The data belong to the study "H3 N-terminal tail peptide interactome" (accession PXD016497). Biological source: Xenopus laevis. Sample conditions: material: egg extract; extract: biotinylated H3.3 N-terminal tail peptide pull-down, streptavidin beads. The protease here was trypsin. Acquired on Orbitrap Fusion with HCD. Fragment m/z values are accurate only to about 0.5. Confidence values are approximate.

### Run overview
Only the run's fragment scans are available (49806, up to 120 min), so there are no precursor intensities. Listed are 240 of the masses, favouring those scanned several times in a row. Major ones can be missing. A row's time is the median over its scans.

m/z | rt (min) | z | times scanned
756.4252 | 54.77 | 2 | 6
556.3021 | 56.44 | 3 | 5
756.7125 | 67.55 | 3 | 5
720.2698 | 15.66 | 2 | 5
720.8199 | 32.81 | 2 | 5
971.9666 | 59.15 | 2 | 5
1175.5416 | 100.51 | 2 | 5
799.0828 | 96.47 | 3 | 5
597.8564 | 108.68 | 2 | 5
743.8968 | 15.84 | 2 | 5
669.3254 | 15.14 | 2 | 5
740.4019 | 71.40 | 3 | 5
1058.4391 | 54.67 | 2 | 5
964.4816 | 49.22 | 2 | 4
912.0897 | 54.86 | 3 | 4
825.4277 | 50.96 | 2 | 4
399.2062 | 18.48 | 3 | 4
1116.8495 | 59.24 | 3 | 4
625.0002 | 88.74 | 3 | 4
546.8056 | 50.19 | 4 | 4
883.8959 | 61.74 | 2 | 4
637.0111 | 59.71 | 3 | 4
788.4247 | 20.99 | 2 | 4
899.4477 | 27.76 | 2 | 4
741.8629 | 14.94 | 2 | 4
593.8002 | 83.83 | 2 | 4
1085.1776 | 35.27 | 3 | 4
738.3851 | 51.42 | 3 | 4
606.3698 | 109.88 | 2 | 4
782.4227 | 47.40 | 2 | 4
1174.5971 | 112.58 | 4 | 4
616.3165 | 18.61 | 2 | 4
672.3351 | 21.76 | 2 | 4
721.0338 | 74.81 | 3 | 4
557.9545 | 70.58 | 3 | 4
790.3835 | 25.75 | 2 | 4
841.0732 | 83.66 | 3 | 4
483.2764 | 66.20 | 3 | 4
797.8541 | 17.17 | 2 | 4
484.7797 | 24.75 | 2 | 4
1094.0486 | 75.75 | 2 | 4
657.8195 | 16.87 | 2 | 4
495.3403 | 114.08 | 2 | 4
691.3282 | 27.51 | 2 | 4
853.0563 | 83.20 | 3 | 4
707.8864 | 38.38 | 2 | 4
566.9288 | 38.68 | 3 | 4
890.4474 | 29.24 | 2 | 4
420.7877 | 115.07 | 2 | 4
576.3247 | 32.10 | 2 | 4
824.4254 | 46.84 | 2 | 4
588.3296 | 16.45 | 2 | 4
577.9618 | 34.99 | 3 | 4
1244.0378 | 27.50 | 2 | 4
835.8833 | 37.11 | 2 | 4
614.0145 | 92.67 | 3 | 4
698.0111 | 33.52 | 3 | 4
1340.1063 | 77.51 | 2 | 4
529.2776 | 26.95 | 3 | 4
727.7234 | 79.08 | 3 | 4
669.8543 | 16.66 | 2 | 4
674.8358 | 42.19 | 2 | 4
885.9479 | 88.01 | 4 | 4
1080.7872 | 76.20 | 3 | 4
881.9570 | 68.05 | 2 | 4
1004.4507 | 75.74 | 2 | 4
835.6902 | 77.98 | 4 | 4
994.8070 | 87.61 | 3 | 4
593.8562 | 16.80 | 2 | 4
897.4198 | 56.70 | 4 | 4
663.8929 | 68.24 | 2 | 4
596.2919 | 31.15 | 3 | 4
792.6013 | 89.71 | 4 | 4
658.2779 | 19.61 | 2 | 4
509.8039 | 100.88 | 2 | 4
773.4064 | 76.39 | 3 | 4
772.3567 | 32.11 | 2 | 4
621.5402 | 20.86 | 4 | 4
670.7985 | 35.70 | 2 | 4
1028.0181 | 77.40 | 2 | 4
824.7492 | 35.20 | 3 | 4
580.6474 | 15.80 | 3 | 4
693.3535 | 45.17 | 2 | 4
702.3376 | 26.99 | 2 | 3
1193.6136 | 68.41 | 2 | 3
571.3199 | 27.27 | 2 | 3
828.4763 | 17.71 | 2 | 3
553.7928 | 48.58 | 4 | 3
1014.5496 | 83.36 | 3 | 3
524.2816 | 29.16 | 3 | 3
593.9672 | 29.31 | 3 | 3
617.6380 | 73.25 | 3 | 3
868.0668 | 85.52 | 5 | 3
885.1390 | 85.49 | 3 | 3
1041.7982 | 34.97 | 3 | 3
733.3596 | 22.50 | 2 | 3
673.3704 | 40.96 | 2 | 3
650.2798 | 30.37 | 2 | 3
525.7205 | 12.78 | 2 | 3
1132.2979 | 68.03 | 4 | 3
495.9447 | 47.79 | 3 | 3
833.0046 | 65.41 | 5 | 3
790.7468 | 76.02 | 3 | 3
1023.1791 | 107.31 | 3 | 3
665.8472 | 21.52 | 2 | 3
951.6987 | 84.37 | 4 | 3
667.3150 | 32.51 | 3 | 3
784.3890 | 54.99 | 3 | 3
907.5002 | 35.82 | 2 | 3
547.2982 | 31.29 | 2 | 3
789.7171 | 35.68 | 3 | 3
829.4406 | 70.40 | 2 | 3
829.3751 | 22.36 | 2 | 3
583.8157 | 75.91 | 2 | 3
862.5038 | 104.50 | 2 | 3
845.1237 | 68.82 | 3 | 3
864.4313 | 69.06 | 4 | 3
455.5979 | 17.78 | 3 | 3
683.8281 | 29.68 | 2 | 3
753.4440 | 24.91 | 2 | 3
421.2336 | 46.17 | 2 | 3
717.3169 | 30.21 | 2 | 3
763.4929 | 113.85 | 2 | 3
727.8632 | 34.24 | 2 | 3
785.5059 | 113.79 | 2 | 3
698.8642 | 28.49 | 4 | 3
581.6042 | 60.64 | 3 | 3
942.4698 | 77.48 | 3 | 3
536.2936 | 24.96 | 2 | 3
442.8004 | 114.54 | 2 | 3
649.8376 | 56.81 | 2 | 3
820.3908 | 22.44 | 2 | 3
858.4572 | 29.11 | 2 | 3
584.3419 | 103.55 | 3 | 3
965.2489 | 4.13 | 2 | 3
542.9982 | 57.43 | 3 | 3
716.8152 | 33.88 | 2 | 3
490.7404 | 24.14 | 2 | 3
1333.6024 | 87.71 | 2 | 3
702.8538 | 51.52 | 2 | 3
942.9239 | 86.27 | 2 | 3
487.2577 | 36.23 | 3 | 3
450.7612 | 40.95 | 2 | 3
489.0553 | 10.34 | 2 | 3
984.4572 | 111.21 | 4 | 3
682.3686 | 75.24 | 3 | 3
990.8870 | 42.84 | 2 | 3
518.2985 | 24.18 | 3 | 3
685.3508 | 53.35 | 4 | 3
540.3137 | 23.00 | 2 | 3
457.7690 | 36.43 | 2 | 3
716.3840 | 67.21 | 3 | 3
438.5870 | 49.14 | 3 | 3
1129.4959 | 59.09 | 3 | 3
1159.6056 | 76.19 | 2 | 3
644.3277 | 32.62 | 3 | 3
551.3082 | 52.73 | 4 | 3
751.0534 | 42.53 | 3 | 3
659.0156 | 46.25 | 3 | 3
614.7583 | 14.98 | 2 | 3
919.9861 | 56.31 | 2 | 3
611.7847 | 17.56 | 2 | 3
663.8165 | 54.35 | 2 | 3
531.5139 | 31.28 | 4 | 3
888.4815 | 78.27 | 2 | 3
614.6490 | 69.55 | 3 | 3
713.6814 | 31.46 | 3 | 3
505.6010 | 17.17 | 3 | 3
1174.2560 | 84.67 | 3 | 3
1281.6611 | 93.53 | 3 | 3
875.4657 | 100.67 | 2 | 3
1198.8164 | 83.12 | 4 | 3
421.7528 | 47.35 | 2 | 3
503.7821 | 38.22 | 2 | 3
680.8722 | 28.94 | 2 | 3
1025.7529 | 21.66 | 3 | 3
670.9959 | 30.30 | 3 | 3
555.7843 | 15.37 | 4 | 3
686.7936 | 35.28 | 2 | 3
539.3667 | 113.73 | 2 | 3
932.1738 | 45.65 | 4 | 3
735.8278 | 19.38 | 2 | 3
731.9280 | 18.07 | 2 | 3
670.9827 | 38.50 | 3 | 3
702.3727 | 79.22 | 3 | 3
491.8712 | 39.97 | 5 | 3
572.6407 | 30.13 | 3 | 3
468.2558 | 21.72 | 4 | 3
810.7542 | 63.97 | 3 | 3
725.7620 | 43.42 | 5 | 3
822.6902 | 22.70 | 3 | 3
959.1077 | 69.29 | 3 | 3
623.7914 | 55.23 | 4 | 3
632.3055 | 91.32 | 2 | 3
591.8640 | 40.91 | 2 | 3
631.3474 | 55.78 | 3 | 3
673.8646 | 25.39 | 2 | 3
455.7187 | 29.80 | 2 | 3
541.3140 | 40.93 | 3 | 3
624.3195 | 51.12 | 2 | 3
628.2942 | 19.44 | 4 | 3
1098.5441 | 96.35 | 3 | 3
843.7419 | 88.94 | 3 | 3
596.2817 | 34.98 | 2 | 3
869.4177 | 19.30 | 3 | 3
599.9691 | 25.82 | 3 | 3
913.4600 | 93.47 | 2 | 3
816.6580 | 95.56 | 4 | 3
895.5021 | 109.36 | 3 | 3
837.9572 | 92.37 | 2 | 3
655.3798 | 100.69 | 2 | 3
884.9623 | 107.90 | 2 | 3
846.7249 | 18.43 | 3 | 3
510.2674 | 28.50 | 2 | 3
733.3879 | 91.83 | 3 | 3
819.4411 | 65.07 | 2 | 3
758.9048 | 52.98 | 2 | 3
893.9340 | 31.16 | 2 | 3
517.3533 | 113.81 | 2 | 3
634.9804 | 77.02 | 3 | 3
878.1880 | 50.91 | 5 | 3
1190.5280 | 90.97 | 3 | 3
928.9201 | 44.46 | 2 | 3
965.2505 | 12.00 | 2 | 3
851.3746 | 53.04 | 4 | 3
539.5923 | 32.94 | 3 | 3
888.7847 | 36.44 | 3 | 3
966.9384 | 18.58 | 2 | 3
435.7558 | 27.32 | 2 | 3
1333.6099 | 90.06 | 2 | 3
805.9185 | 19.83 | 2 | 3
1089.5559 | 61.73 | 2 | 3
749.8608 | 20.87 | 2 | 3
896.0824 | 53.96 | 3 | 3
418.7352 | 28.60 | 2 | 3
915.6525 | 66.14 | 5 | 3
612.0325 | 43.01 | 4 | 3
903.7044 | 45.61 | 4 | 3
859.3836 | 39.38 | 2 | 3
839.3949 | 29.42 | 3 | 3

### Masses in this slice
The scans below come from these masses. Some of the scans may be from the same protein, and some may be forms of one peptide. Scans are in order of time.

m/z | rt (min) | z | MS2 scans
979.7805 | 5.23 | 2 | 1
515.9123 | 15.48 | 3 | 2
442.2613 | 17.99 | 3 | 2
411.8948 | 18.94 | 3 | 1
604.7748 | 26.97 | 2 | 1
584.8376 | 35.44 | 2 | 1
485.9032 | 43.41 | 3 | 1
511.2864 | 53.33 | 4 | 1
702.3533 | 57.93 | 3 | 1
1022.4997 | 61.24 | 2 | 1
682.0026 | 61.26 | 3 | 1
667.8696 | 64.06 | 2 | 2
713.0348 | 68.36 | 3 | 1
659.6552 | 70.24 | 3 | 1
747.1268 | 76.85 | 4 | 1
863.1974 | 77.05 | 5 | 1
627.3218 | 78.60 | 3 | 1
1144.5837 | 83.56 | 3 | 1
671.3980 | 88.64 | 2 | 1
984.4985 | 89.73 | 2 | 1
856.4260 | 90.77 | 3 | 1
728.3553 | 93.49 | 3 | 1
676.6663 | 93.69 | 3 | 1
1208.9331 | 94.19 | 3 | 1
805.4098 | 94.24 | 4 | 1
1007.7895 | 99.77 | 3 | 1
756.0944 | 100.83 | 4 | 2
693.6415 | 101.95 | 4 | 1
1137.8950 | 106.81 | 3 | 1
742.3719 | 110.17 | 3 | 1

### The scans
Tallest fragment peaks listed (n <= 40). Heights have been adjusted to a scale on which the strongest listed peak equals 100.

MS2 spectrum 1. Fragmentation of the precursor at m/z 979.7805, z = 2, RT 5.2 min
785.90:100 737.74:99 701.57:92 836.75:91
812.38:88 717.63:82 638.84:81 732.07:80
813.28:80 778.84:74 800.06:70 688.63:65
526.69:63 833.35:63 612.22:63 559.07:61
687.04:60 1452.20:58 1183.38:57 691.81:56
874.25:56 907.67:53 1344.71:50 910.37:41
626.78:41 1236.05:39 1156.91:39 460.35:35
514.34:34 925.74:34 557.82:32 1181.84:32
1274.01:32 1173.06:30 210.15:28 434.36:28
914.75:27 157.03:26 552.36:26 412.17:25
Matches: unknown

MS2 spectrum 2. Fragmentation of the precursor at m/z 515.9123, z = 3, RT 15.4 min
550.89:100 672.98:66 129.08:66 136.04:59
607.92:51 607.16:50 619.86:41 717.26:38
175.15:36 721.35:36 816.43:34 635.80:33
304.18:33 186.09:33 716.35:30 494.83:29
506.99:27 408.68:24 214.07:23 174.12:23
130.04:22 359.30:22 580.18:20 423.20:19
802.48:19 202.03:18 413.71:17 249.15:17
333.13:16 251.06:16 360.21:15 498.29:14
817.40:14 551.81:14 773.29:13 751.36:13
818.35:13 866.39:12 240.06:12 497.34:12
Matches: {"NSMIGNRWGPEER": 0.99}
Fragment ions:
550.89:100[y(9)(2+)] 672.98:66[y(11)(2+)] 129.08:66[none] 136.04:59[none]
607.92:51[none] 607.16:50[y(10)(2+)] 619.86:41[none] 717.26:38[none]
175.15:36[y(1)] 721.35:36[none] 816.43:34[none] 635.80:33[none]
304.18:33[y(2)] 186.09:33[none] 716.35:30[y(12)(2+)] 494.83:29[none]
506.99:27[none] 408.68:24[none] 214.07:23[none] 174.12:23[a(2)]
130.04:22[none] 359.30:22[none] 580.18:20[none] 423.20:19[none]
802.48:19[none] 202.03:18[b(2)] 413.71:17[none] 249.15:17[none]
333.13:16[b(3)] 251.06:16[none] 360.21:15[none] 498.29:14[none]
817.40:14[none] 551.81:14[none] 773.29:13[y(6) or b(7)] 751.36:13[none]
818.35:13[none] 866.39:12[none] 240.06:12[none] 497.34:12[none]

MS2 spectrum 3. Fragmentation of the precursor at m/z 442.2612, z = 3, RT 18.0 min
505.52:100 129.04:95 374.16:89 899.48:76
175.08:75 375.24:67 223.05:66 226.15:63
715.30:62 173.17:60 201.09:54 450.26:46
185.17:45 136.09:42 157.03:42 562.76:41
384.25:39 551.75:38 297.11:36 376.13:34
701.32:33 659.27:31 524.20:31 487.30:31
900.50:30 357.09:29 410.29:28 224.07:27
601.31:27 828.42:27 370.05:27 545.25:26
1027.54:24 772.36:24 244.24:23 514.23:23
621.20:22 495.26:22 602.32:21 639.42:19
Matches: {"LSPQALNNIAKR": 0.99}
Fragment ions:
505.52:100[none] 129.04:95[none] 374.16:89[y(3)] 899.48:76[y(8)]
175.08:75[y(1)] 375.24:67[none] 223.05:66[none] 226.15:63[none]
715.30:62[y(6)] 173.17:60[a(2)] 201.09:54[b(2)] 450.26:46[y(8)(2+)]
185.17:45[none] 136.09:42[none] 157.03:42[y(1)-H2O] 562.76:41[y(10)(2+)]
384.25:39[none] 551.75:38[none] 297.11:36[none] 376.13:34[none]
701.32:33[none] 659.27:31[none] 524.20:31[none] 487.30:31[y(4)]
900.50:30[y(8) M+1] 357.09:29[y(3)-NH3] 410.29:28[none] 224.07:27[none]
601.31:27[y(5)] 828.42:27[y(7)] 370.05:27[none] 545.25:26[none]
1027.54:24[y(9)] 772.36:24[none] 244.24:23[y(4)(2+)] 514.23:23[y(9)(2+)]
621.20:22[none] 495.26:22[none] 602.32:21[none] 639.42:19[none]

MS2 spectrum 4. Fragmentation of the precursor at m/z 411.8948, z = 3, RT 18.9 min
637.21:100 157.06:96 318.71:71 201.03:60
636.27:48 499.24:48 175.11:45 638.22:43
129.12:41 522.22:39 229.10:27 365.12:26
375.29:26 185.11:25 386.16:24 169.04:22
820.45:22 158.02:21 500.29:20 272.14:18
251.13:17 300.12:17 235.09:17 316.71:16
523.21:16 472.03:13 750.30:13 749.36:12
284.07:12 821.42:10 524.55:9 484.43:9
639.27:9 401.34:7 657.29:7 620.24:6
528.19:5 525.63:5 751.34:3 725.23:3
Matches: {"GQDIALHINPR": 0.99}
Fragment ions:
637.21:100[none] 157.06:96[y(1)-H2O] 318.71:71[y(5)(2+)] 201.03:60[none]
636.27:48[y(5)] 499.24:48[y(4)] 175.11:45[y(1)] 638.22:43[none]
129.12:41[none] 522.22:39[none] 229.10:27[none] 365.12:26[none]
375.29:26[y(6)(2+)] 185.11:25[none] 386.16:24[y(3)] 169.04:22[b(2)-NH3]
820.45:22[y(7)] 158.02:21[none] 500.29:20[y(4) M+1] 272.14:18[y(2)]
251.13:17[none] 300.12:17[b(6)(2+)] 235.09:17[none] 316.71:16[none]
523.21:16[none] 472.03:13[none] 750.30:13[none] 749.36:12[y(6)]
284.07:12[b(3)-NH3] 821.42:10[y(7) M+1] 524.55:9[none] 484.43:9[none]
639.27:9[none] 401.34:7[none] 657.29:7[none] 620.24:6[none]
528.19:5[none] 525.63:5[none] 751.34:3[none] 725.23:3[none]

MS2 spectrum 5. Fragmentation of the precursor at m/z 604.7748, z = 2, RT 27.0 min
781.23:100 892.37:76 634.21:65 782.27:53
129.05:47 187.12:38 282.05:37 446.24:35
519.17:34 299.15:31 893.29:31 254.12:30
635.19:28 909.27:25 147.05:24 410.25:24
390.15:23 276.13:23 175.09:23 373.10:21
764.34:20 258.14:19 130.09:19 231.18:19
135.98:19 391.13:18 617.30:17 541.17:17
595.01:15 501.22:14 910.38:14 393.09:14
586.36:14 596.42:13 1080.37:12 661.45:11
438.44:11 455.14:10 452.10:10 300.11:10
Matches: {"EGLQFDENEK": 0.99}
Fragment ions:
781.23:100[y(6)] 892.37:76[y(7)-NH3] 634.21:65[y(5)] 782.27:53[y(6) M+1]
129.05:47[y(1)-H2O] 187.12:38[b(2)] 282.05:37[b(3)-H2O] 446.24:35[none]
519.17:34[y(4)] 299.15:31[none] 893.29:31[y(7)-NH3 M+1] 254.12:30[none]
635.19:28[y(5) M+1] 909.27:25[y(7)] 147.05:24[y(1)] 410.25:24[b(4)-H2O]
390.15:23[y(3)] 276.13:23[y(2)] 175.09:23[none] 373.10:21[y(3)-NH3]
764.34:20[y(6)-NH3] 258.14:19[y(2)-H2O] 130.09:19[none] 231.18:19[none]
135.98:19[none] 391.13:18[none] 617.30:17[none] 541.17:17[none]
595.01:15[none] 501.22:14[y(4)-H2O] 910.38:14[y(7) M+1] 393.09:14[none]
586.36:14[none] 596.42:13[none] 1080.37:12[none] 661.45:11[none]
438.44:11[none] 455.14:10[y(7)(2+)] 452.10:10[none] 300.11:10[b(3)]

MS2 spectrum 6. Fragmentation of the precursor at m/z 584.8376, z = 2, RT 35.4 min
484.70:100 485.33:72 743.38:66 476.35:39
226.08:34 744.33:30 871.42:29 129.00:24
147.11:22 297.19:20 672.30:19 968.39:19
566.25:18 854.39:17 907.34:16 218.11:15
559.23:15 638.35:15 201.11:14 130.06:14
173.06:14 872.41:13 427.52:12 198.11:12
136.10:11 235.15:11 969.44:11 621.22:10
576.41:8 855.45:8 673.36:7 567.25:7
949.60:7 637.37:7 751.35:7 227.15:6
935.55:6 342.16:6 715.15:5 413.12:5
Compared with scan 3, this peptide measures about 156.10 Da lighter. Recurring here: scan 3's b(2). Moved by the same mass: that scan's y(3) to 218.11 (y(2) here), y(6) to 559.23 (y(5) here), y(7) to 672.30 (y(6) here), y(8) to 743.38 (y(7) here), y(9) to 871.42 (y(8) here).
Matches: {"LSPQALNNIAK": 0.99}
Fragment ions:
484.70:100[y(9)(2+)] 485.33:72[none] 743.38:66[y(7)] 476.35:39[none]
226.08:34[none] 744.33:30[y(7) M+1] 871.42:29[y(8)] 129.00:24[y(1)-H2O]
147.11:22[y(1)] 297.19:20[none] 672.30:19[y(6)] 968.39:19[y(9)]
566.25:18[none] 854.39:17[y(8)-NH3] 907.34:16[none] 218.11:15[y(2)]
559.23:15[y(5)] 638.35:15[none] 201.11:14[b(2)] 130.06:14[none]
173.06:14[a(2)] 872.41:13[y(8) M+1] 427.52:12[none] 198.11:12[none]
136.10:11[none] 235.15:11[none] 969.44:11[y(9) M+1] 621.22:10[none]
576.41:8[none] 855.45:8[y(8)-NH3 M+1] 673.36:7[y(6) M+1] 567.25:7[none]
949.60:7[none] 637.37:7[none] 751.35:7[none] 227.15:6[none]
935.55:6[none] 342.16:6[none] 715.15:5[none] 413.12:5[none]

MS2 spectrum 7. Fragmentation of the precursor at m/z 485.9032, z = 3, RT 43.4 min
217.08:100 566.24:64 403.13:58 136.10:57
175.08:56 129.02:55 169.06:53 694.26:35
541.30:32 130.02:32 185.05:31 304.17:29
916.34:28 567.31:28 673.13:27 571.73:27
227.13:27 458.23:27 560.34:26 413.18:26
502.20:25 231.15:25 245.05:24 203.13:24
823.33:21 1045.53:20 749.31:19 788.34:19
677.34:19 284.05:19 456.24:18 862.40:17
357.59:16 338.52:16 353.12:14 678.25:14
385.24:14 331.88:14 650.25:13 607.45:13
Matches: {"TETTSLEQYVER": 0.99}
Fragment ions:
217.08:100[b(4)(2+)] 566.24:64[y(4)] 403.13:58[y(3)] 136.10:57[imm. Y]
175.08:56[y(1)] 129.02:55[none] 169.06:53[none] 694.26:35[y(5)]
541.30:32[none] 130.02:32[none] 185.05:31[none] 304.17:29[y(2)]
916.34:28[none] 567.31:28[y(4) M+1] 673.13:27[none] 571.73:27[none]
227.13:27[none] 458.23:27[none] 560.34:26[none] 413.18:26[none]
502.20:25[b(5)-H2O] 231.15:25[b(2)] 245.05:24[none] 203.13:24[a(2)]
823.33:21[y(6)] 1045.53:20[none] 749.31:19[none] 788.34:19[none]
677.34:19[none] 284.05:19[none] 456.24:18[none] 862.40:17[none]
357.59:16[none] 338.52:16[none] 353.12:14[none] 678.25:14[none]
385.24:14[y(3)-H2O] 331.88:14[none] 650.25:13[none] 607.45:13[none]

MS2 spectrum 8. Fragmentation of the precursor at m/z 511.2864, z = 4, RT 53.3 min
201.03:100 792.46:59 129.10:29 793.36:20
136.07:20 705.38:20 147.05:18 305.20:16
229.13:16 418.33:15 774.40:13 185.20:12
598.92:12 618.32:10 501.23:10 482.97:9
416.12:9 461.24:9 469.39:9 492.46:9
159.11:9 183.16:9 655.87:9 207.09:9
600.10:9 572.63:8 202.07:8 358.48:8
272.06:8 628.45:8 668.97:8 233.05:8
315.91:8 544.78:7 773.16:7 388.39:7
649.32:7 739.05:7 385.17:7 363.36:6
Matches: not identified

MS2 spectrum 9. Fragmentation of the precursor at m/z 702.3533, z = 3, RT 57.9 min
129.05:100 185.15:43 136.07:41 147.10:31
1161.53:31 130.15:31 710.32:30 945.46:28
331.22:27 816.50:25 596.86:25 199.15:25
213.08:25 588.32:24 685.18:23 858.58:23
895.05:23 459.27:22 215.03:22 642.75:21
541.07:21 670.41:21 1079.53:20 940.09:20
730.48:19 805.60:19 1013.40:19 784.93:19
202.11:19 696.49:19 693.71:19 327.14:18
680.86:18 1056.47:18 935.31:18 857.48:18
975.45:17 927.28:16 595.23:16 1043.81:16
Matches: {"KFGYVDFSSEEEVEKALK": 0.99}
Fragment ions:
129.05:100[y(1)-H2O] 185.15:43[none] 136.07:41[imm. Y] 147.10:31[y(1)]
1161.53:31[y(10)] 130.15:31[none] 710.32:30[b(6)] 945.46:28[y(8)]
331.22:27[y(3)] 816.50:25[y(7)] 596.86:25[none] 199.15:25[none]
213.08:25[none] 588.32:24[y(5)] 685.18:23[none] 858.58:23[none]
895.05:23[none] 459.27:22[y(4)] 215.03:22[none] 642.75:21[none]
541.07:21[none] 670.41:21[y(6)-NH3] 1079.53:20[none] 940.09:20[none]
730.48:19[none] 805.60:19[y(14)(2+)] 1013.40:19[b(9)-H2O] 784.93:19[none]
202.11:19[none] 696.49:19[precursor-H2O(3+)] 693.71:19[none] 327.14:18[none]
680.86:18[none] 1056.47:18[none] 935.31:18[none] 857.48:18[b(7)]
975.45:17[none] 927.28:16[none] 595.23:16[b(5)] 1043.81:16[none]

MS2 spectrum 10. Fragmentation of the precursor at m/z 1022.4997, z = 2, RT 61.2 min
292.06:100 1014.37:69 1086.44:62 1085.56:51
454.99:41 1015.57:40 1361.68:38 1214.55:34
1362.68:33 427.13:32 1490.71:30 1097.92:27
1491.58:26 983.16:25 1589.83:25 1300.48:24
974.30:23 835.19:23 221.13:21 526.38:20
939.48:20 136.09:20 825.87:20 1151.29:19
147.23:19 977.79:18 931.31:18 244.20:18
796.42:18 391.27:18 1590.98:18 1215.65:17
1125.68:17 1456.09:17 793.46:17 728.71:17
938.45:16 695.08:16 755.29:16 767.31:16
Matches: {"GYAYVEFEAPEEAEKALK": 0.99}
Fragment ions:
292.06:100[b(3)] 1014.37:69[y(9)] 1086.44:62[none] 1085.56:51[y(10)]
454.99:41[b(4)] 1015.57:40[y(9) M+1] 1361.68:38[y(12)] 1214.55:34[y(11)]
1362.68:33[y(12) M+1] 427.13:32[a(4)] 1490.71:30[y(13)] 1097.92:27[none]
1491.58:26[y(13) M+1] 983.16:25[none] 1589.83:25[y(14)] 1300.48:24[none]
974.30:23[none] 835.19:23[none] 221.13:21[b(2)] 526.38:20[a(5)]
939.48:20[none] 136.09:20[imm. Y] 825.87:20[none] 1151.29:19[none]
147.23:19[y(1)] 977.79:18[none] 931.31:18[a(8)] 244.20:18[none]
796.42:18[none] 391.27:18[none] 1590.98:18[y(14) M+1] 1215.65:17[y(11) M+1]
1125.68:17[none] 1456.09:17[none] 793.46:17[none] 728.71:17[none]
938.45:16[none] 695.08:16[none] 755.29:16[none] 767.31:16[none]

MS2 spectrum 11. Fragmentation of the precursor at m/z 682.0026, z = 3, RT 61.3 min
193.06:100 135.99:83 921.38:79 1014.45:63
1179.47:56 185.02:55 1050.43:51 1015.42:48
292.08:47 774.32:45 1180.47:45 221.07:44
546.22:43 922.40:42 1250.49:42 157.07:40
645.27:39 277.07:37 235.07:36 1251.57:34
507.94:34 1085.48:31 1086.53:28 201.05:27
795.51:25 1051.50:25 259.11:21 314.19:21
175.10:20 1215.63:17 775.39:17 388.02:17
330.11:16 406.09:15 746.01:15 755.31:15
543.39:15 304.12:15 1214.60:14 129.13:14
The same neutral mass as scan 10, at another charge and at about the same time. The peaks in common include scan 10's b(2), b(3), y(9), y(10) and y(11).
Matches: {"GYAYVEFEAPEEAEKALK": 0.90}
Fragment ions:
193.06:100[a(2)] 135.99:83[imm. Y] 921.38:79[none] 1014.45:63[y(9)]
1179.47:56[none] 185.02:55[none] 1050.43:51[none] 1015.42:48[y(9) M+1]
292.08:47[b(3)] 774.32:45[none] 1180.47:45[none] 221.07:44[b(2)]
546.22:43[none] 922.40:42[none] 1250.49:42[none] 157.07:40[none]
645.27:39[none] 277.07:37[none] 235.07:36[none] 1251.57:34[none]
507.94:34[y(9)(2+)] 1085.48:31[y(10)] 1086.53:28[none] 201.05:27[none]
795.51:25[y(14)(2+)] 1051.50:25[none] 259.11:21[none] 314.19:21[y(3)-NH3]
175.10:20[none] 1215.63:17[none] 775.39:17[none] 388.02:17[none]
330.11:16[y(6)(2+)] 406.09:15[none] 746.01:15[y(13)(2+)] 755.31:15[none]
543.39:15[y(10)(2+)] 304.12:15[none] 1214.60:14[y(11)] 129.13:14[y(1)-H2O]

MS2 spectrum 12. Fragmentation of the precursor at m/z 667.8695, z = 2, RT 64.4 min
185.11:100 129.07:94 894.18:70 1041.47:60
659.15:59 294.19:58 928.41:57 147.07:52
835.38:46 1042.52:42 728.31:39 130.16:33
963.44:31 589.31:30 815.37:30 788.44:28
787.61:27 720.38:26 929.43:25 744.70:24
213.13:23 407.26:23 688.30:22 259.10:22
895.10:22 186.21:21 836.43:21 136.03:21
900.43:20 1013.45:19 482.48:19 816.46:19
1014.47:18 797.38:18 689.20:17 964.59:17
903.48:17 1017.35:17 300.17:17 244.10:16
Matches: {"REDIVDSILFK": 0.99}
Fragment ions:
185.11:100[none] 129.07:94[a(1)] 894.18:70[none] 1041.47:60[b(9)]
659.15:59[precursor-H2O(2+)] 294.19:58[y(2)] 928.41:57[b(8)] 147.07:52[y(1)]
835.38:46[none] 1042.52:42[b(9) M+1] 728.31:39[b(6)] 130.16:33[none]
963.44:31[none] 589.31:30[none] 815.37:30[b(7)] 788.44:28[none]
787.61:27[none] 720.38:26[none] 929.43:25[b(8) M+1] 744.70:24[none]
213.13:23[none] 407.26:23[y(3)] 688.30:22[none] 259.10:22[none]
895.10:22[none] 186.21:21[none] 836.43:21[none] 136.03:21[none]
900.43:20[a(8)] 1013.45:19[none] 482.48:19[none] 816.46:19[b(7) M+1]
1014.47:18[none] 797.38:18[b(7)-H2O] 689.20:17[none] 964.59:17[none]
903.48:17[none] 1017.35:17[none] 300.17:17[none] 244.10:16[none]

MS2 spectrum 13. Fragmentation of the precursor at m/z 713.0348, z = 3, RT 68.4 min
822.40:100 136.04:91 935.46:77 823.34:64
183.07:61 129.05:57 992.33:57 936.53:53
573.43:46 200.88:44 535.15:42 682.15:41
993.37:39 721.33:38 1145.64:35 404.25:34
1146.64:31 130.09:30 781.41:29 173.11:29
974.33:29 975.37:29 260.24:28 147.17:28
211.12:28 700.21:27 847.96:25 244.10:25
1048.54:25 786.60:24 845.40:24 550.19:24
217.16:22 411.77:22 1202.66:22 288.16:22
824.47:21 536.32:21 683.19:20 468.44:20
Matches: {"EALEKEYEPLLTWMKEK": 0.99}
Fragment ions:
822.40:100[y(6)] 136.04:91[imm. Y] 935.46:77[y(7)] 823.34:64[y(6) M+1]
183.07:61[b(2)-H2O] 129.05:57[y(1)-H2O] 992.33:57[b(8)] 936.53:53[y(7) M+1]
573.43:46[y(9)(2+)] 200.88:44[none] 535.15:42[y(4)] 682.15:41[none]
993.37:39[b(8) M+1] 721.33:38[y(5)] 1145.64:35[y(9)] 404.25:34[y(3)]
1146.64:31[y(9) M+1] 130.09:30[none] 781.41:29[none] 173.11:29[a(2)]
974.33:29[b(8)-H2O] 975.37:29[none] 260.24:28[none] 147.17:28[y(1)]
211.12:28[none] 700.21:27[none] 847.96:25[y(13)(2+)] 244.10:25[none]
1048.54:25[y(8)] 786.60:24[none] 845.40:24[b(7)-H2O] 550.19:24[none]
217.16:22[none] 411.77:22[y(6)(2+)] 1202.66:22[b(10)] 288.16:22[none]
824.47:21[none] 536.32:21[none] 683.19:20[none] 468.44:20[y(7)(2+)]

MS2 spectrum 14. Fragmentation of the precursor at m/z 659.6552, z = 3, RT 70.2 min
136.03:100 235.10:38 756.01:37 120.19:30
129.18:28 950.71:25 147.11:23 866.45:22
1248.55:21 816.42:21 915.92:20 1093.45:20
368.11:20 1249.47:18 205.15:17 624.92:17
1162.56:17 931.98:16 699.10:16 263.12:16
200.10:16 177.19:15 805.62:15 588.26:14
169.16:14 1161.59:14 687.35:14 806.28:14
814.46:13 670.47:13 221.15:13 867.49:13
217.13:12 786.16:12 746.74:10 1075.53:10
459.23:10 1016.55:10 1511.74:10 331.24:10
Against scan 9, the neutral mass is about 128.09 Da lighter. The peaks in common include that scan's y(1), y(3), y(4), y(5), y(7), y(10) and y(14)(2+).
Matches: {"FGYVDFSSEEEVEKALK": 0.99}
Fragment ions:
136.03:100[imm. Y] 235.10:38[none] 756.01:37[y(13)(2+)] 120.19:30[none]
129.18:28[none] 950.71:25[none] 147.11:23[y(1)] 866.45:22[none]
1248.55:21[y(11)] 816.42:21[y(7)] 915.92:20[b(16)(2+) or y(16)(2+)] 1093.45:20[none]
368.11:20[b(3)] 1249.47:18[y(11) M+1] 205.15:17[b(2)] 624.92:17[y(11)(2+)]
1162.56:17[none] 931.98:16[none] 699.10:16[none] 263.12:16[none]
200.10:16[none] 177.19:15[none] 805.62:15[y(14)(2+)] 588.26:14[y(5)]
169.16:14[none] 1161.59:14[y(10)] 687.35:14[y(6)] 806.28:14[none]
814.46:13[none] 670.47:13[none] 221.15:13[none] 867.49:13[none]
217.13:12[none] 786.16:12[none] 746.74:10[none] 1075.53:10[none]
459.23:10[y(4)] 1016.55:10[none] 1511.74:10[none] 331.24:10[y(3)]

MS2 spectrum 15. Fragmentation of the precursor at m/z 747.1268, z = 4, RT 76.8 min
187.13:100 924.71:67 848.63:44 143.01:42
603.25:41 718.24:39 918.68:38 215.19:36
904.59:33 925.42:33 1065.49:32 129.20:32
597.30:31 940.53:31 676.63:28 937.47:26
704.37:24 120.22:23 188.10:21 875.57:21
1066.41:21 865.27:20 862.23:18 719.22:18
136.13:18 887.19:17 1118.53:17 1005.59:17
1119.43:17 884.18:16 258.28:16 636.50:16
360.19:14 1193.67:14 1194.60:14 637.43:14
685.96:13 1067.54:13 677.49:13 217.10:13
Matches: {"TLFVRGLSEDTTEETLKEAFDGSVNAR": 0.90}
Fragment ions:
187.13:100[a(2)] 924.71:67[y(25)(3+)] 848.63:44[none] 143.01:42[none]
603.25:41[y(6)] 718.24:39[y(7)] 918.68:38[none] 215.19:36[b(2)]
904.59:33[none] 925.42:33[none] 1065.49:32[y(10)] 129.20:32[none]
597.30:31[y(11)(2+)] 940.53:31[none] 676.63:28[none] 937.47:26[none]
704.37:24[y(13)(2+)] 120.22:23[imm. F] 188.10:21[none] 875.57:21[y(24)(3+) or y(16)-NH3(2+)]
1066.41:21[y(10) M+1] 865.27:20[y(8)] 862.23:18[none] 719.22:18[y(7) M+1]
136.13:18[none] 887.19:17[none] 1118.53:17[b(10)] 1005.59:17[none]
1119.43:17[none] 884.18:16[y(16)(2+)] 258.28:16[none] 636.50:16[none]
360.19:14[y(3)] 1193.67:14[y(11)] 1194.60:14[none] 637.43:14[none]
685.96:13[none] 1067.54:13[none] 677.49:13[none] 217.10:13[none]

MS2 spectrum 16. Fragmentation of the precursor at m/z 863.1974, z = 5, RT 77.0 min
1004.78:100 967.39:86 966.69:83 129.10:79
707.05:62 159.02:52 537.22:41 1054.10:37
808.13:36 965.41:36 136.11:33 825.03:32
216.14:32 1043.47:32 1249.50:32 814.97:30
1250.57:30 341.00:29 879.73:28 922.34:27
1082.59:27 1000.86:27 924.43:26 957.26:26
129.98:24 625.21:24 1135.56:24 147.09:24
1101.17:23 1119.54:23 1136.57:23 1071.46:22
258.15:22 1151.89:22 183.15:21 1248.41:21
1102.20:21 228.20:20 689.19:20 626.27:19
Matches: {"WSDDRNDEDDWSKPLAPNDRVEQELFSGSNTGINFEK via the M+1 peak": 0.85, "other": 0.15}
Fragment ions:
1004.78:100[none] 967.39:86[none] 966.69:83[b(24)(3+)] 129.10:79[none]
707.05:62[y(6)] 159.02:52[imm. W] 537.22:41[y(4)] 1054.10:37[none]
808.13:36[y(7)] 965.41:36[none] 136.11:33[none] 825.03:32[b(13)(2+)]
216.14:32[none] 1043.47:32[none] 1249.50:32[none] 814.97:30[none]
1250.57:30[none] 341.00:29[none] 879.73:28[none] 922.34:27[y(8)]
1082.59:27[b(27)(3+)] 1000.86:27[none] 924.43:26[none] 957.26:26[none]
129.98:24[none] 625.21:24[b(10)(2+)] 1135.56:24[y(30)-H2O(3+) or y(11)-H2O] 147.09:24[y(1)]
1101.17:23[none] 1119.54:23[none] 1136.57:23[none] 1071.46:22[b(18)(2+)]
258.15:22[none] 1151.89:22[none] 183.15:21[none] 1248.41:21[b(10)]
1102.20:21[none] 228.20:20[none] 689.19:20[y(6)-H2O] 626.27:19[none]

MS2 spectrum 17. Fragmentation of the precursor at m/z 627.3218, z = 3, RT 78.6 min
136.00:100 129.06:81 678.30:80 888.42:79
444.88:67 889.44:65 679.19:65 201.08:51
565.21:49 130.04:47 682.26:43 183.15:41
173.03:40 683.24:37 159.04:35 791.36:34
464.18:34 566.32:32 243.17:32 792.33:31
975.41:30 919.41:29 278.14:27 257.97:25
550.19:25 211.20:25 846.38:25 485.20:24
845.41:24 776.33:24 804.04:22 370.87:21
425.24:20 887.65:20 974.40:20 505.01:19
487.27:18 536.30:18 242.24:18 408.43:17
Against scan 13, this peptide measures about 257.14 Da lighter. Moved by the same mass: that scan's y(4) to 278.14 (y(2) here), y(5) to 464.18 (y(3) here), y(6) to 565.21 (y(4) here), y(7) to 678.30 (y(5) here), y(8) to 791.36 (y(6) here).
Matches: {"EALEKEYEPLLTWMK": 0.99}
Fragment ions:
136.00:100[imm. Y] 129.06:81[y(1)-H2O] 678.30:80[y(5)] 888.42:79[y(7)]
444.88:67[y(7)(2+)] 889.44:65[none] 679.19:65[none] 201.08:51[b(2)]
565.21:49[y(4)] 130.04:47[none] 682.26:43[b(6)-H2O] 183.15:41[none]
173.03:40[a(2)] 683.24:37[none] 159.04:35[imm. W] 791.36:34[y(6)]
464.18:34[y(3)] 566.32:32[none] 243.17:32[none] 792.33:31[none]
975.41:30[none] 919.41:29[none] 278.14:27[y(2)] 257.97:25[none]
550.19:25[none] 211.20:25[none] 846.38:25[b(7)-NH3] 485.20:24[none]
845.41:24[b(7)-H2O] 776.33:24[none] 804.04:22[none] 370.87:21[none]
425.24:20[b(4)-H2O] 887.65:20[none] 974.40:20[b(8)-H2O] 505.01:19[none]
487.27:18[none] 536.30:18[b(9)-H2O(2+)] 242.24:18[none] 408.43:17[none]

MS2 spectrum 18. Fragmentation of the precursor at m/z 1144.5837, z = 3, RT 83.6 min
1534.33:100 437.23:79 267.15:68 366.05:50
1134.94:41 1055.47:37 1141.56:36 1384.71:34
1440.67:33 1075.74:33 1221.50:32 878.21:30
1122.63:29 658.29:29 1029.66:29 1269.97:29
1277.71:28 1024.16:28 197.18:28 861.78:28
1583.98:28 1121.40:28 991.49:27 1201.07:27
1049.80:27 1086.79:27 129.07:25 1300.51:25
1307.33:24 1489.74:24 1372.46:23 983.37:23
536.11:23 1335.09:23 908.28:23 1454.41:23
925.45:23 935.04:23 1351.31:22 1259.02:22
Matches: {"(+42.01)-SHVAVENVLSLDQQFAGLDLNSADAHGAGIKGR": 0.90}
Fragment ions:
1534.33:100[none] 437.23:79[b(4)] 267.15:68[b(2)] 366.05:50[b(3)]
1134.94:41[none] 1055.47:37[none] 1141.56:36[none] 1384.71:34[y(27)(2+)]
1440.67:33[none] 1075.74:33[none] 1221.50:32[y(24)(2+)] 878.21:30[b(8)]
1122.63:29[y(12)-NH3] 658.29:29[y(7)] 1029.66:29[none] 1269.97:29[none]
1277.71:28[y(25)(2+)] 1024.16:28[none] 197.18:28[none] 861.78:28[y(18)(2+)]
1583.98:28[none] 1121.40:28[y(22)(2+) or y(12)-H2O] 991.49:27[b(9)] 1201.07:27[none]
1049.80:27[none] 1086.79:27[b(32)(3+)] 129.07:25[none] 1300.51:25[none]
1307.33:24[none] 1489.74:24[y(29)-NH3(2+) or y(29)-H2O(2+)] 1372.46:23[none] 983.37:23[none]
536.11:23[b(5)] 1335.09:23[none] 908.28:23[none] 1454.41:23[none]
925.45:23[b(26)(3+)] 935.04:23[none] 1351.31:22[none] 1259.02:22[none]

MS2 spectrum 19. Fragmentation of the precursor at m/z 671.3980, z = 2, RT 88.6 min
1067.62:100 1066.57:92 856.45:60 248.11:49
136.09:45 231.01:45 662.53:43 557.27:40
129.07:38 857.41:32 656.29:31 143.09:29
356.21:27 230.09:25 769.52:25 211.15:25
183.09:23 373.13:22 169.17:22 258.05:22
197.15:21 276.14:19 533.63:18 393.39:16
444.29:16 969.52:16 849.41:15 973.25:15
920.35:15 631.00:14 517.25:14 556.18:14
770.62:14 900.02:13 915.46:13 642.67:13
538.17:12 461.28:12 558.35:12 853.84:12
Matches: {"QFPLSLVLAPTR": 0.99}
Fragment ions:
1067.62:100[none] 1066.57:92[y(10)] 856.45:60[y(8)] 248.11:49[a(2)]
136.09:45[none] 231.01:45[none] 662.53:43[precursor-H2O(2+)] 557.27:40[y(5)]
129.07:38[none] 857.41:32[y(8) M+1] 656.29:31[y(6)] 143.09:29[none]
356.21:27[y(3)-NH3 or b(3)-NH3] 230.09:25[none] 769.52:25[y(7)] 211.15:25[none]
183.09:23[none] 373.13:22[y(3) or b(3)] 169.17:22[none] 258.05:22[b(2)-H2O or y(2)-H2O]
197.15:21[none] 276.14:19[y(2) or b(2)] 533.63:18[none] 393.39:16[none]
444.29:16[y(4)] 969.52:16[y(9) or b(9)] 849.41:15[none] 973.25:15[none]
920.35:15[none] 631.00:14[none] 517.25:14[none] 556.18:14[b(5)-NH3]
770.62:14[y(7) M+1] 900.02:13[none] 915.46:13[none] 642.67:13[none]
538.17:12[none] 461.28:12[none] 558.35:12[y(5) M+1] 853.84:12[none]

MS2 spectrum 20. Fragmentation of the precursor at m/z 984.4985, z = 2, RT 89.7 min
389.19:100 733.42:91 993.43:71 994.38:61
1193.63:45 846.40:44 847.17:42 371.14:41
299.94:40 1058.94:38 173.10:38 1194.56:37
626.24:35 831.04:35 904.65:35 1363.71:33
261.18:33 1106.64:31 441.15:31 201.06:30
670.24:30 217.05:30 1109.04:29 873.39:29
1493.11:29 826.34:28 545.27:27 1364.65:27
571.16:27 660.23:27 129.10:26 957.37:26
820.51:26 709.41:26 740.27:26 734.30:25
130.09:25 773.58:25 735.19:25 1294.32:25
Matches: {"TDTASEGLSIFIGNLNSTK": 0.99}
Fragment ions:
389.19:100[b(4)] 733.42:91[y(7)] 993.43:71[y(9)] 994.38:61[none]
1193.63:45[y(11)] 846.40:44[y(8)] 847.17:42[none] 371.14:41[b(4)-H2O]
299.94:40[none] 1058.94:38[none] 173.10:38[none] 1194.56:37[y(11) M+1]
626.24:35[none] 831.04:35[none] 904.65:35[none] 1363.71:33[y(13)]
261.18:33[none] 1106.64:31[y(10)] 441.15:31[none] 201.06:30[none]
670.24:30[none] 217.05:30[b(2)] 1109.04:29[none] 873.39:29[none]
1493.11:29[none] 826.34:28[y(16)(2+)] 545.27:27[y(5)-NH3] 1364.65:27[y(13) M+1]
571.16:27[none] 660.23:27[none] 129.10:26[y(1)-H2O] 957.37:26[b(10)-H2O]
820.51:26[none] 709.41:26[none] 740.27:26[none] 734.30:25[y(7) M+1]
130.09:25[none] 773.58:25[none] 735.19:25[none] 1294.32:25[none]

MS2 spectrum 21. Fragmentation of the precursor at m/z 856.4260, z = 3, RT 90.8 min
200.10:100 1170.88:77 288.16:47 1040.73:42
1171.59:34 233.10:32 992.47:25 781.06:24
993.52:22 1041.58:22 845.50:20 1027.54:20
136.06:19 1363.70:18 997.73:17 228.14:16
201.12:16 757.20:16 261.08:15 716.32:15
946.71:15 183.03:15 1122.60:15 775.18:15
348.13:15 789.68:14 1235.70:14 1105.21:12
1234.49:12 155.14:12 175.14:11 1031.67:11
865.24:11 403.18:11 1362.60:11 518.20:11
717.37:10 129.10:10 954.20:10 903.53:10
Matches: {"NIPYSTSAEELQEIFENAKDIR": 0.99}
Fragment ions:
200.10:100[a(2)] 1170.88:77[y(20)(2+)] 288.16:47[y(2)] 1040.73:42[y(18)(2+)]
1171.59:34[none] 233.10:32[none] 992.47:25[y(8)] 781.06:24[y(20)(3+)]
993.52:22[none] 1041.58:22[none] 845.50:20[y(7)] 1027.54:20[none]
136.06:19[imm. Y] 1363.70:18[none] 997.73:17[none] 228.14:16[b(2)]
201.12:16[none] 757.20:16[none] 261.08:15[none] 716.32:15[y(6)]
946.71:15[y(16)(2+)] 183.03:15[none] 1122.60:15[none] 775.18:15[none]
348.13:15[none] 789.68:14[none] 1235.70:14[none] 1105.21:12[none]
1234.49:12[y(10)] 155.14:12[none] 175.14:11[y(1)] 1031.67:11[y(18)-H2O(2+)]
865.24:11[none] 403.18:11[y(3)] 1362.60:11[y(11)] 518.20:11[none]
717.37:10[none] 129.10:10[none] 954.20:10[none] 903.53:10[none]

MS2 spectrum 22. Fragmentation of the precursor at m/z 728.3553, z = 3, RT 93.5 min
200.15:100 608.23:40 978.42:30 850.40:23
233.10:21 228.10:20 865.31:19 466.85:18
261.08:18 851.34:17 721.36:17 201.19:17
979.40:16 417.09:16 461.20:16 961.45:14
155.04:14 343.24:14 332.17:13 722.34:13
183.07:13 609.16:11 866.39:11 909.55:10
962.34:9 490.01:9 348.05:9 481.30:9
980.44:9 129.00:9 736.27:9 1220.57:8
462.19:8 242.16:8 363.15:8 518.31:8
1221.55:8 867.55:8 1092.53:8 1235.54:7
Relative to scan 21, the neutral mass is about 384.21 Da lighter. Recurring here: scan 21's b(2). Shifted by that mass: that scan's y(6) to 332.17 (y(3) here), y(7) to 461.20 (y(4) here), y(8) to 608.23 (y(5) here), y(10) to 850.40 (y(7) here), y(11) to 978.42 (y(8) here).
Matches: {"NIPYSTSAEELQEIFENAK": 0.99}
Fragment ions:
200.15:100[a(2) or y(2)-H2O] 608.23:40[y(5)] 978.42:30[y(8)] 850.40:23[y(7)]
233.10:21[none] 228.10:20[b(2)] 865.31:19[none] 466.85:18[none]
261.08:18[none] 851.34:17[none] 721.36:17[y(6)] 201.19:17[none]
979.40:16[y(8) M+1] 417.09:16[none] 461.20:16[y(4)] 961.45:14[y(8)-NH3]
155.04:14[none] 343.24:14[none] 332.17:13[y(3)] 722.34:13[none]
183.07:13[none] 609.16:11[y(5) M+1] 866.39:11[none] 909.55:10[none]
962.34:9[y(8)-NH3 M+1] 490.01:9[y(8)(2+)] 348.05:9[none] 481.30:9[none]
980.44:9[none] 129.00:9[y(1)-H2O] 736.27:9[none] 1220.57:8[y(10)]
462.19:8[none] 242.16:8[none] 363.15:8[none] 518.31:8[none]
1221.55:8[y(10) M+1] 867.55:8[none] 1092.53:8[b(10)] 1235.54:7[none]

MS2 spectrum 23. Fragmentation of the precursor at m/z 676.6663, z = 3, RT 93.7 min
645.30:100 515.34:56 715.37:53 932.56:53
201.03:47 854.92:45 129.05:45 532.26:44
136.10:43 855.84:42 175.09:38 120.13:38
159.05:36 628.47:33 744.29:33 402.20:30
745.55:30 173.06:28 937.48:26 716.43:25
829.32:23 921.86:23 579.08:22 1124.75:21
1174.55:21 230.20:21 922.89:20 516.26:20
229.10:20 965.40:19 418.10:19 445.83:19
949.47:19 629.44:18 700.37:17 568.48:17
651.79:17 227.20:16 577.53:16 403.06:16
Matches: {"MGFNEFKELGMVINGWR": 0.99}
Fragment ions:
645.30:100[y(5)] 515.34:56[none] 715.37:53[none] 932.56:53[y(8)]
201.03:47[none] 854.92:45[none] 129.05:45[none] 532.26:44[y(4)]
136.10:43[none] 855.84:42[none] 175.09:38[y(1)] 120.13:38[imm. F]
159.05:36[imm. W] 628.47:33[none] 744.29:33[y(6)] 402.20:30[none]
745.55:30[none] 173.06:28[none] 937.48:26[none] 716.43:25[none]
829.32:23[none] 921.86:23[none] 579.08:22[b(5) or y(10)-H2O(2+)] 1124.75:21[none]
1174.55:21[y(10)] 230.20:21[none] 922.89:20[none] 516.26:20[none]
229.10:20[none] 965.40:19[b(8)-H2O] 418.10:19[y(3)] 445.83:19[none]
949.47:19[y(16)(2+)] 629.44:18[none] 700.37:17[none] 568.48:17[b(10)-H2O(2+)]
651.79:17[y(11)(2+)] 227.20:16[none] 577.53:16[b(10)(2+)] 403.06:16[none]

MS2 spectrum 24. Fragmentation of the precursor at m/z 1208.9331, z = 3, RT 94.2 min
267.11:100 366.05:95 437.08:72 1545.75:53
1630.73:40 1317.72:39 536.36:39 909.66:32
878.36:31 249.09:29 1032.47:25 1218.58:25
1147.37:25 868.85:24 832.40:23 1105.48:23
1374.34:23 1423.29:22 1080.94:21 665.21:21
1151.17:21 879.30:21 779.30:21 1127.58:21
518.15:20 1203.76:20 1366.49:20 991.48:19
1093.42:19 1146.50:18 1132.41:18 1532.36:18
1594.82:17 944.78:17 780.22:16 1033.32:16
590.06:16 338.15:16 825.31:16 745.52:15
Matches: {"(+42.01)-SHVAVENVLNLDQQFAGLDLNSADAESGVAGTKGR": 0.99}
Fragment ions:
267.11:100[b(2)] 366.05:95[b(3)] 437.08:72[b(4)] 1545.75:53[none]
1630.73:40[y(32)(2+)] 1317.72:39[y(26)(2+)] 536.36:39[b(5)] 909.66:32[y(19)(2+)]
878.36:31[b(8)] 249.09:29[b(2)-H2O] 1032.47:25[y(11)] 1218.58:25[y(13) or b(11)]
1147.37:25[y(12)] 868.85:24[b(15)(2+)] 832.40:23[y(9)] 1105.48:23[b(10)]
1374.34:23[y(27)(2+)] 1423.29:22[none] 1080.94:21[none] 665.21:21[b(6)]
1151.17:21[b(34)(3+)] 879.30:21[b(8) M+1] 779.30:21[b(7)] 1127.58:21[none]
518.15:20[y(5)] 1203.76:20[y(24)(2+) or b(22)(2+)] 1366.49:20[none] 991.48:19[b(9)]
1093.42:19[none] 1146.50:18[y(23)(2+)] 1132.41:18[none] 1532.36:18[none]
1594.82:17[y(31)(2+)] 944.78:17[y(20)(2+)] 780.22:16[none] 1033.32:16[y(11) M+1]
590.06:16[none] 338.15:16[a(3)] 825.31:16[none] 745.52:15[y(8)]

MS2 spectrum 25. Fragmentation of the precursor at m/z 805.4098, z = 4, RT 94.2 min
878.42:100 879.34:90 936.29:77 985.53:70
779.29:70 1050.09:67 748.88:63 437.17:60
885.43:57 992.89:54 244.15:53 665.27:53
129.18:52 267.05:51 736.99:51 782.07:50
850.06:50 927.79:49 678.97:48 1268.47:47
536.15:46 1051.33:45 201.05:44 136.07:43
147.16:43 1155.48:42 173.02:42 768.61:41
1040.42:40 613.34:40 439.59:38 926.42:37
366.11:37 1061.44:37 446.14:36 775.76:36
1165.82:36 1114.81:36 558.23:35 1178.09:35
Relative to scan 18, the neutral mass is about 213.12 Da lighter. Shared peaks include that scan's b(2), b(3), b(4), b(5) and b(8). Shifted by that mass, divided by the ion's charge: scan 18's y(24)(2+) to 1114.81 (y(22)(2+) here).
Matches: {"(+42.01)-SHVAVENVLSLDQQFAGLDLNSADAHGAGIK": 0.90}
Fragment ions:
878.42:100[b(8)] 879.34:90[none] 936.29:77[none] 985.53:70[none]
779.29:70[b(7)] 1050.09:67[none] 748.88:63[none] 437.17:60[b(4)]
885.43:57[none] 992.89:54[none] 244.15:53[none] 665.27:53[b(6)]
129.18:52[none] 267.05:51[b(2)] 736.99:51[none] 782.07:50[b(14)(2+)]
850.06:50[none] 927.79:49[none] 678.97:48[none] 1268.47:47[y(13)]
536.15:46[b(5)] 1051.33:45[none] 201.05:44[none] 136.07:43[none]
147.16:43[y(1)] 1155.48:42[none] 173.02:42[none] 768.61:41[none]
1040.42:40[y(11)] 613.34:40[none] 439.59:38[b(8)(2+)] 926.42:37[y(10)]
366.11:37[b(3)] 1061.44:37[none] 446.14:36[none] 775.76:36[none]
1165.82:36[none] 1114.81:36[y(22)(2+)] 558.23:35[none] 1178.09:35[none]

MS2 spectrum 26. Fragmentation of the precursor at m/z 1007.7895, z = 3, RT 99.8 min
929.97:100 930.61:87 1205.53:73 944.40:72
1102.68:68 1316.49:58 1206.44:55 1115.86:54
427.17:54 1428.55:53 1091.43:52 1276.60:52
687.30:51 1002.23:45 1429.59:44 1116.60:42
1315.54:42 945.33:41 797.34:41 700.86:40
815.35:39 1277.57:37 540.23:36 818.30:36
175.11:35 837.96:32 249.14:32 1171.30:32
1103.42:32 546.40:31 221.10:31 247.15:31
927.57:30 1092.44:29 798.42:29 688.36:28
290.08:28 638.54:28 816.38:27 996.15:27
Matches: {"FTLDCTHPVEDGIMDAANFEQFLHDR": 0.99}
Fragment ions:
929.97:100[none] 930.61:87[none] 1205.53:73[y(9)] 944.40:72[y(7)]
1102.68:68[y(19)(2+)] 1316.49:58[none] 1206.44:55[y(9) M+1] 1115.86:54[none]
427.17:54[y(3)] 1428.55:53[b(13)] 1091.43:52[y(8)] 1276.60:52[y(10)]
687.30:51[y(5)] 1002.23:45[none] 1429.59:44[b(13) M+1] 1116.60:42[none]
1315.54:42[b(12)] 945.33:41[y(7) M+1] 797.34:41[y(13)(2+)] 700.86:40[none]
815.35:39[y(6)] 1277.57:37[y(10) M+1] 540.23:36[y(4)] 818.30:36[b(7)]
175.11:35[y(1)] 837.96:32[b(15)(2+)] 249.14:32[b(2)] 1171.30:32[y(20)(2+)]
1103.42:32[none] 546.40:31[y(8)(2+)] 221.10:31[a(2)] 247.15:31[none]
927.57:30[none] 1092.44:29[y(8) M+1] 798.42:29[none] 688.36:28[y(5) M+1]
290.08:28[y(2)] 638.54:28[none] 816.38:27[none] 996.15:27[y(17)-NH3(2+)]

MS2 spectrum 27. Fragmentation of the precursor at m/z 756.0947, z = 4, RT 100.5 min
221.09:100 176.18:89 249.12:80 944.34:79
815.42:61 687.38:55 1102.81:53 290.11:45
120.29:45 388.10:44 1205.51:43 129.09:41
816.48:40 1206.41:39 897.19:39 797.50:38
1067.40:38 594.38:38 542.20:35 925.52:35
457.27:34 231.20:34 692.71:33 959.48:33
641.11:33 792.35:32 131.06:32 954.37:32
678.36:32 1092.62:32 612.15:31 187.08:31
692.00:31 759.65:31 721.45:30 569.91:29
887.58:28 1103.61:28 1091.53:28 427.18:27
The same neutral mass as scan 26, at another charge. The peaks in common include that scan's y(3), y(5), y(6), y(7), y(8), y(9), y(13)(2+) and y(19)(2+).
Matches: {"FTLDCTHPVEDGIMDAANFEQFLHDR": 0.90}
Fragment ions:
221.09:100[a(2)] 176.18:89[none] 249.12:80[b(2)] 944.34:79[y(7)]
815.42:61[y(6)] 687.38:55[y(5)] 1102.81:53[y(19)(2+)] 290.11:45[y(2)]
120.29:45[none] 388.10:44[none] 1205.51:43[y(9)] 129.09:41[none]
816.48:40[y(6) M+1] 1206.41:39[y(9) M+1] 897.19:39[none] 797.50:38[y(13)(2+)]
1067.40:38[none] 594.38:38[none] 542.20:35[none] 925.52:35[none]
457.27:34[none] 231.20:34[none] 692.71:33[none] 959.48:33[none]
641.11:33[none] 792.35:32[none] 131.06:32[none] 954.37:32[none]
678.36:32[none] 1092.62:32[none] 612.15:31[none] 187.08:31[none]
692.00:31[none] 759.65:31[none] 721.45:30[none] 569.91:29[y(14)(3+)]
887.58:28[y(23)(3+)] 1103.61:28[none] 1091.53:28[y(8)] 427.18:27[y(3)]

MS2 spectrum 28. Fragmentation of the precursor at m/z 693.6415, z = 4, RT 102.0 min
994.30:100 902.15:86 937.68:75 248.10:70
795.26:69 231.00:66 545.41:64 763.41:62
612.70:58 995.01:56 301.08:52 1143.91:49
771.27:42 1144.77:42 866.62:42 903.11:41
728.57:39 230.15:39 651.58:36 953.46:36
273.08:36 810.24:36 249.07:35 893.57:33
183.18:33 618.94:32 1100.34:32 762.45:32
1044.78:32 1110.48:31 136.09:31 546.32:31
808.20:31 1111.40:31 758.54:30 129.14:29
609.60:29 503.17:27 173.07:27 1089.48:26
Matches: {"QFPLSLVLAPTRELAVQIYEEARK": 0.90}
Fragment ions:
994.30:100[y(17)(2+)] 902.15:86[y(15)(2+)] 937.68:75[y(16)(2+)] 248.10:70[a(2)]
795.26:69[y(6)] 231.00:66[none] 545.41:64[none] 763.41:62[none]
612.70:58[none] 995.01:56[none] 301.08:52[none] 1143.91:49[y(20)(2+)]
771.27:42[none] 1144.77:42[none] 866.62:42[none] 903.11:41[none]
728.57:39[none] 230.15:39[none] 651.58:36[none] 953.46:36[none]
273.08:36[none] 810.24:36[none] 249.07:35[none] 893.57:33[none]
183.18:33[none] 618.94:32[none] 1100.34:32[y(19)(2+)] 762.45:32[none]
1044.78:32[none] 1110.48:31[none] 136.09:31[imm. Y] 546.32:31[none]
808.20:31[none] 1111.40:31[none] 758.54:30[none] 129.14:29[y(1)-H2O]
609.60:29[none] 503.17:27[y(4)] 173.07:27[none] 1089.48:26[none]

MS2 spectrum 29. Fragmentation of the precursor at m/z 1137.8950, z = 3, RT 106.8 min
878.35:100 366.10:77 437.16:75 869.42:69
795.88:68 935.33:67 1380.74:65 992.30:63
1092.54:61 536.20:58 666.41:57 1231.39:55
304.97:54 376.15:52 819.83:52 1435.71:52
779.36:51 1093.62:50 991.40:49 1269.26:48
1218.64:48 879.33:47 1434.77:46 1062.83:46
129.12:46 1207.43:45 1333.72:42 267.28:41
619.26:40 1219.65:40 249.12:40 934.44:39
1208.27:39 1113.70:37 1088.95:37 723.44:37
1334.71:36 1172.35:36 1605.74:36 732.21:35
Against scan 24, this peptide measures about 213.11 Da lighter. Recurring here: that scan's b(3), b(4), b(5), b(7), b(8) and b(9). Moved by the same mass: that scan's y(9) to 619.26 (y(7) here), y(12) to 934.44 (y(10) here).
Matches: {"(+42.01)-SHVAVENVLNLDQQFAGLDLNSADAESGVAGTK": 0.99}
Fragment ions:
878.35:100[b(8)] 366.10:77[b(3)] 437.16:75[b(4)] 869.42:69[b(15)(2+)]
795.88:68[b(14)(2+)] 935.33:67[none] 1380.74:65[none] 992.30:63[none]
1092.54:61[y(12)] 536.20:58[b(5)] 666.41:57[none] 1231.39:55[none]
304.97:54[none] 376.15:52[y(4)] 819.83:52[none] 1435.71:52[none]
779.36:51[b(7)] 1093.62:50[y(12) M+1] 991.40:49[b(9)] 1269.26:48[none]
1218.64:48[b(11)] 879.33:47[b(8) M+1] 1434.77:46[y(15)] 1062.83:46[none]
129.12:46[y(1)-H2O] 1207.43:45[none] 1333.72:42[b(12)] 267.28:41[none]
619.26:40[y(7)] 1219.65:40[b(11) M+1] 249.12:40[none] 934.44:39[y(10)]
1208.27:39[none] 1113.70:37[none] 1088.95:37[none] 723.44:37[none]
1334.71:36[b(12) M+1] 1172.35:36[none] 1605.74:36[none] 732.21:35[none]

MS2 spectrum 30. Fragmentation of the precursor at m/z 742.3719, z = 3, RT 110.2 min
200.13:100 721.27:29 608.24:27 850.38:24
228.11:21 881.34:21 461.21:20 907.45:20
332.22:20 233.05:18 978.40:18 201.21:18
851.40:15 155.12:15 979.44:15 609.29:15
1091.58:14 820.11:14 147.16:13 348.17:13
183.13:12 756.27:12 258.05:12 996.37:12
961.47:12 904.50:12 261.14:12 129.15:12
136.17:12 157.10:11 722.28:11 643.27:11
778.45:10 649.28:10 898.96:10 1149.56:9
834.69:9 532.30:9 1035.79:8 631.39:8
Matches: {"NIPYSTTVEELQEIFENAK": 0.99}
Fragment ions:
200.13:100[a(2) or y(2)-H2O] 721.27:29[y(6)] 608.24:27[y(5)] 850.38:24[y(7)]
228.11:21[b(2)] 881.34:21[none] 461.21:20[y(4)] 907.45:20[none]
332.22:20[y(3)] 233.05:18[none] 978.40:18[y(8)] 201.21:18[none]
851.40:15[y(7) M+1] 155.12:15[none] 979.44:15[none] 609.29:15[none]
1091.58:14[y(9)] 820.11:14[none] 147.16:13[y(1)] 348.17:13[none]
183.13:12[none] 756.27:12[none] 258.05:12[none] 996.37:12[none]
961.47:12[y(8)-NH3] 904.50:12[none] 261.14:12[none] 129.15:12[y(1)-H2O]
136.17:12[imm. Y] 157.10:11[none] 722.28:11[y(6) M+1] 643.27:11[none]
778.45:10[none] 649.28:10[none] 898.96:10[none] 1149.56:9[none]
834.69:9[none] 532.30:9[none] 1035.79:8[none] 631.39:8[none]

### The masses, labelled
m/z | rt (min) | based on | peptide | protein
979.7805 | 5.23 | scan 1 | unknown | -
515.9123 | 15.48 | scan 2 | NSMIGNRWGPEER | lgals3.L
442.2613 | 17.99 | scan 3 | LSPQALNNIAKR | sri.L
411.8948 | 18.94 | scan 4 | GQDIALHINPR | lgals3.L
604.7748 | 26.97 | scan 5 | EGLQFDENEK | Endoplasmin (A0A974DD77)
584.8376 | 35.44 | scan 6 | LSPQALNNIAK | sri.L
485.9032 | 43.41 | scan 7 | TETTSLEQYVER | Endoplasmin (A0A974DD77)
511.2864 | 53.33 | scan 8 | unknown | -
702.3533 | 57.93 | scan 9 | KFGYVDFSSEEEVEKALK | ncl
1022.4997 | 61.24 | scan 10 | GYAYVEFEAPEEAEKALK | rnps1-a (or a close relative)
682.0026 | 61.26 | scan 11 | GYAYVEFEAPEEAEKALK | rnps1-a (or a close relative)
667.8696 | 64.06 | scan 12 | REDIVDSILFK | atxn2.S
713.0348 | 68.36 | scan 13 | EALEKEYEPLLTWMKEK | Endoplasmin (A0A974DD77)
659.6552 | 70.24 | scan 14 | FGYVDFSSEEEVEKALK | ncl
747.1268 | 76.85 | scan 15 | TLFVRGLSEDTTEETLKEAFDGSVNAR | ncl
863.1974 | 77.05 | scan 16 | WSDDRNDEDDWSKPLAPNDRVEQELFSGSNTGINFEK via the M+1 peak | an3
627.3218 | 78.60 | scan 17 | EALEKEYEPLLTWMK | Endoplasmin (A0A974DD77)
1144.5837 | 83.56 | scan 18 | (+42.01)-SHVAVENVLSLDQQFAGLDLNSADAHGAGIKGR | a variant or close relative of an3
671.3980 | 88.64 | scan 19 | QFPLSLVLAPTR | an3
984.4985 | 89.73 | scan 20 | TDTASEGLSIFIGNLNSTK | ncl
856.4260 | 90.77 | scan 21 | NIPYSTSAEELQEIFENAKDIR | a variant or close relative of ncl
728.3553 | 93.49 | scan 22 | NIPYSTSAEELQEIFENAK | a variant or close relative of ncl
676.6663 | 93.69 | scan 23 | MGFNEFKELGMVINGWR | a variant or close relative of sri.L
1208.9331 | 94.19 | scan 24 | (+42.01)-SHVAVENVLNLDQQFAGLDLNSADAESGVAGTKGR | an3
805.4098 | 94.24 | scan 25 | (+42.01)-SHVAVENVLSLDQQFAGLDLNSADAHGAGIK | a variant or close relative of an3
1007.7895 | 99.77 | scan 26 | FTLDCTHPVEDGIMDAANFEQFLHDR | rpl22
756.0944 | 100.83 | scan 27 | FTLDCTHPVEDGIMDAANFEQFLHDR | rpl22
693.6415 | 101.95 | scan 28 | QFPLSLVLAPTRELAVQIYEEARK | an3
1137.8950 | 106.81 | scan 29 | (+42.01)-SHVAVENVLNLDQQFAGLDLNSADAESGVAGTK | an3
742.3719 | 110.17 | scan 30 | NIPYSTTVEELQEIFENAK | ncl

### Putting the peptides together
- Scans 2 and 4: 2 peptides of Galectin (lgals3.L, Q7ZSY1). These scans cover residues 163-173 and 184-196 of its 261 residues.
- Scans 3, 6 and 23: 3 peptides of LOC100037199 protein (sri.L, A2VDA2) or of its close relatives.
- Scans 5, 7, 13 and 17: 4 peptides of Endoplasmin (XELAEV_18017384mg, A0A974DD77). These scans cover residues 518-529, 593-602 and 608-624 of its 843 residues.
- Scans 9, 14, 15, 20, 21, 22 and 30: 7 peptides of Nucleolin (ncl, P20397) or of its close relatives.
- Scans 16, 18, 19, 24, 25, 28 and 29: 7 peptides of Putative ATP-dependent RNA helicase an3 (an3, P24346) or of its close relatives.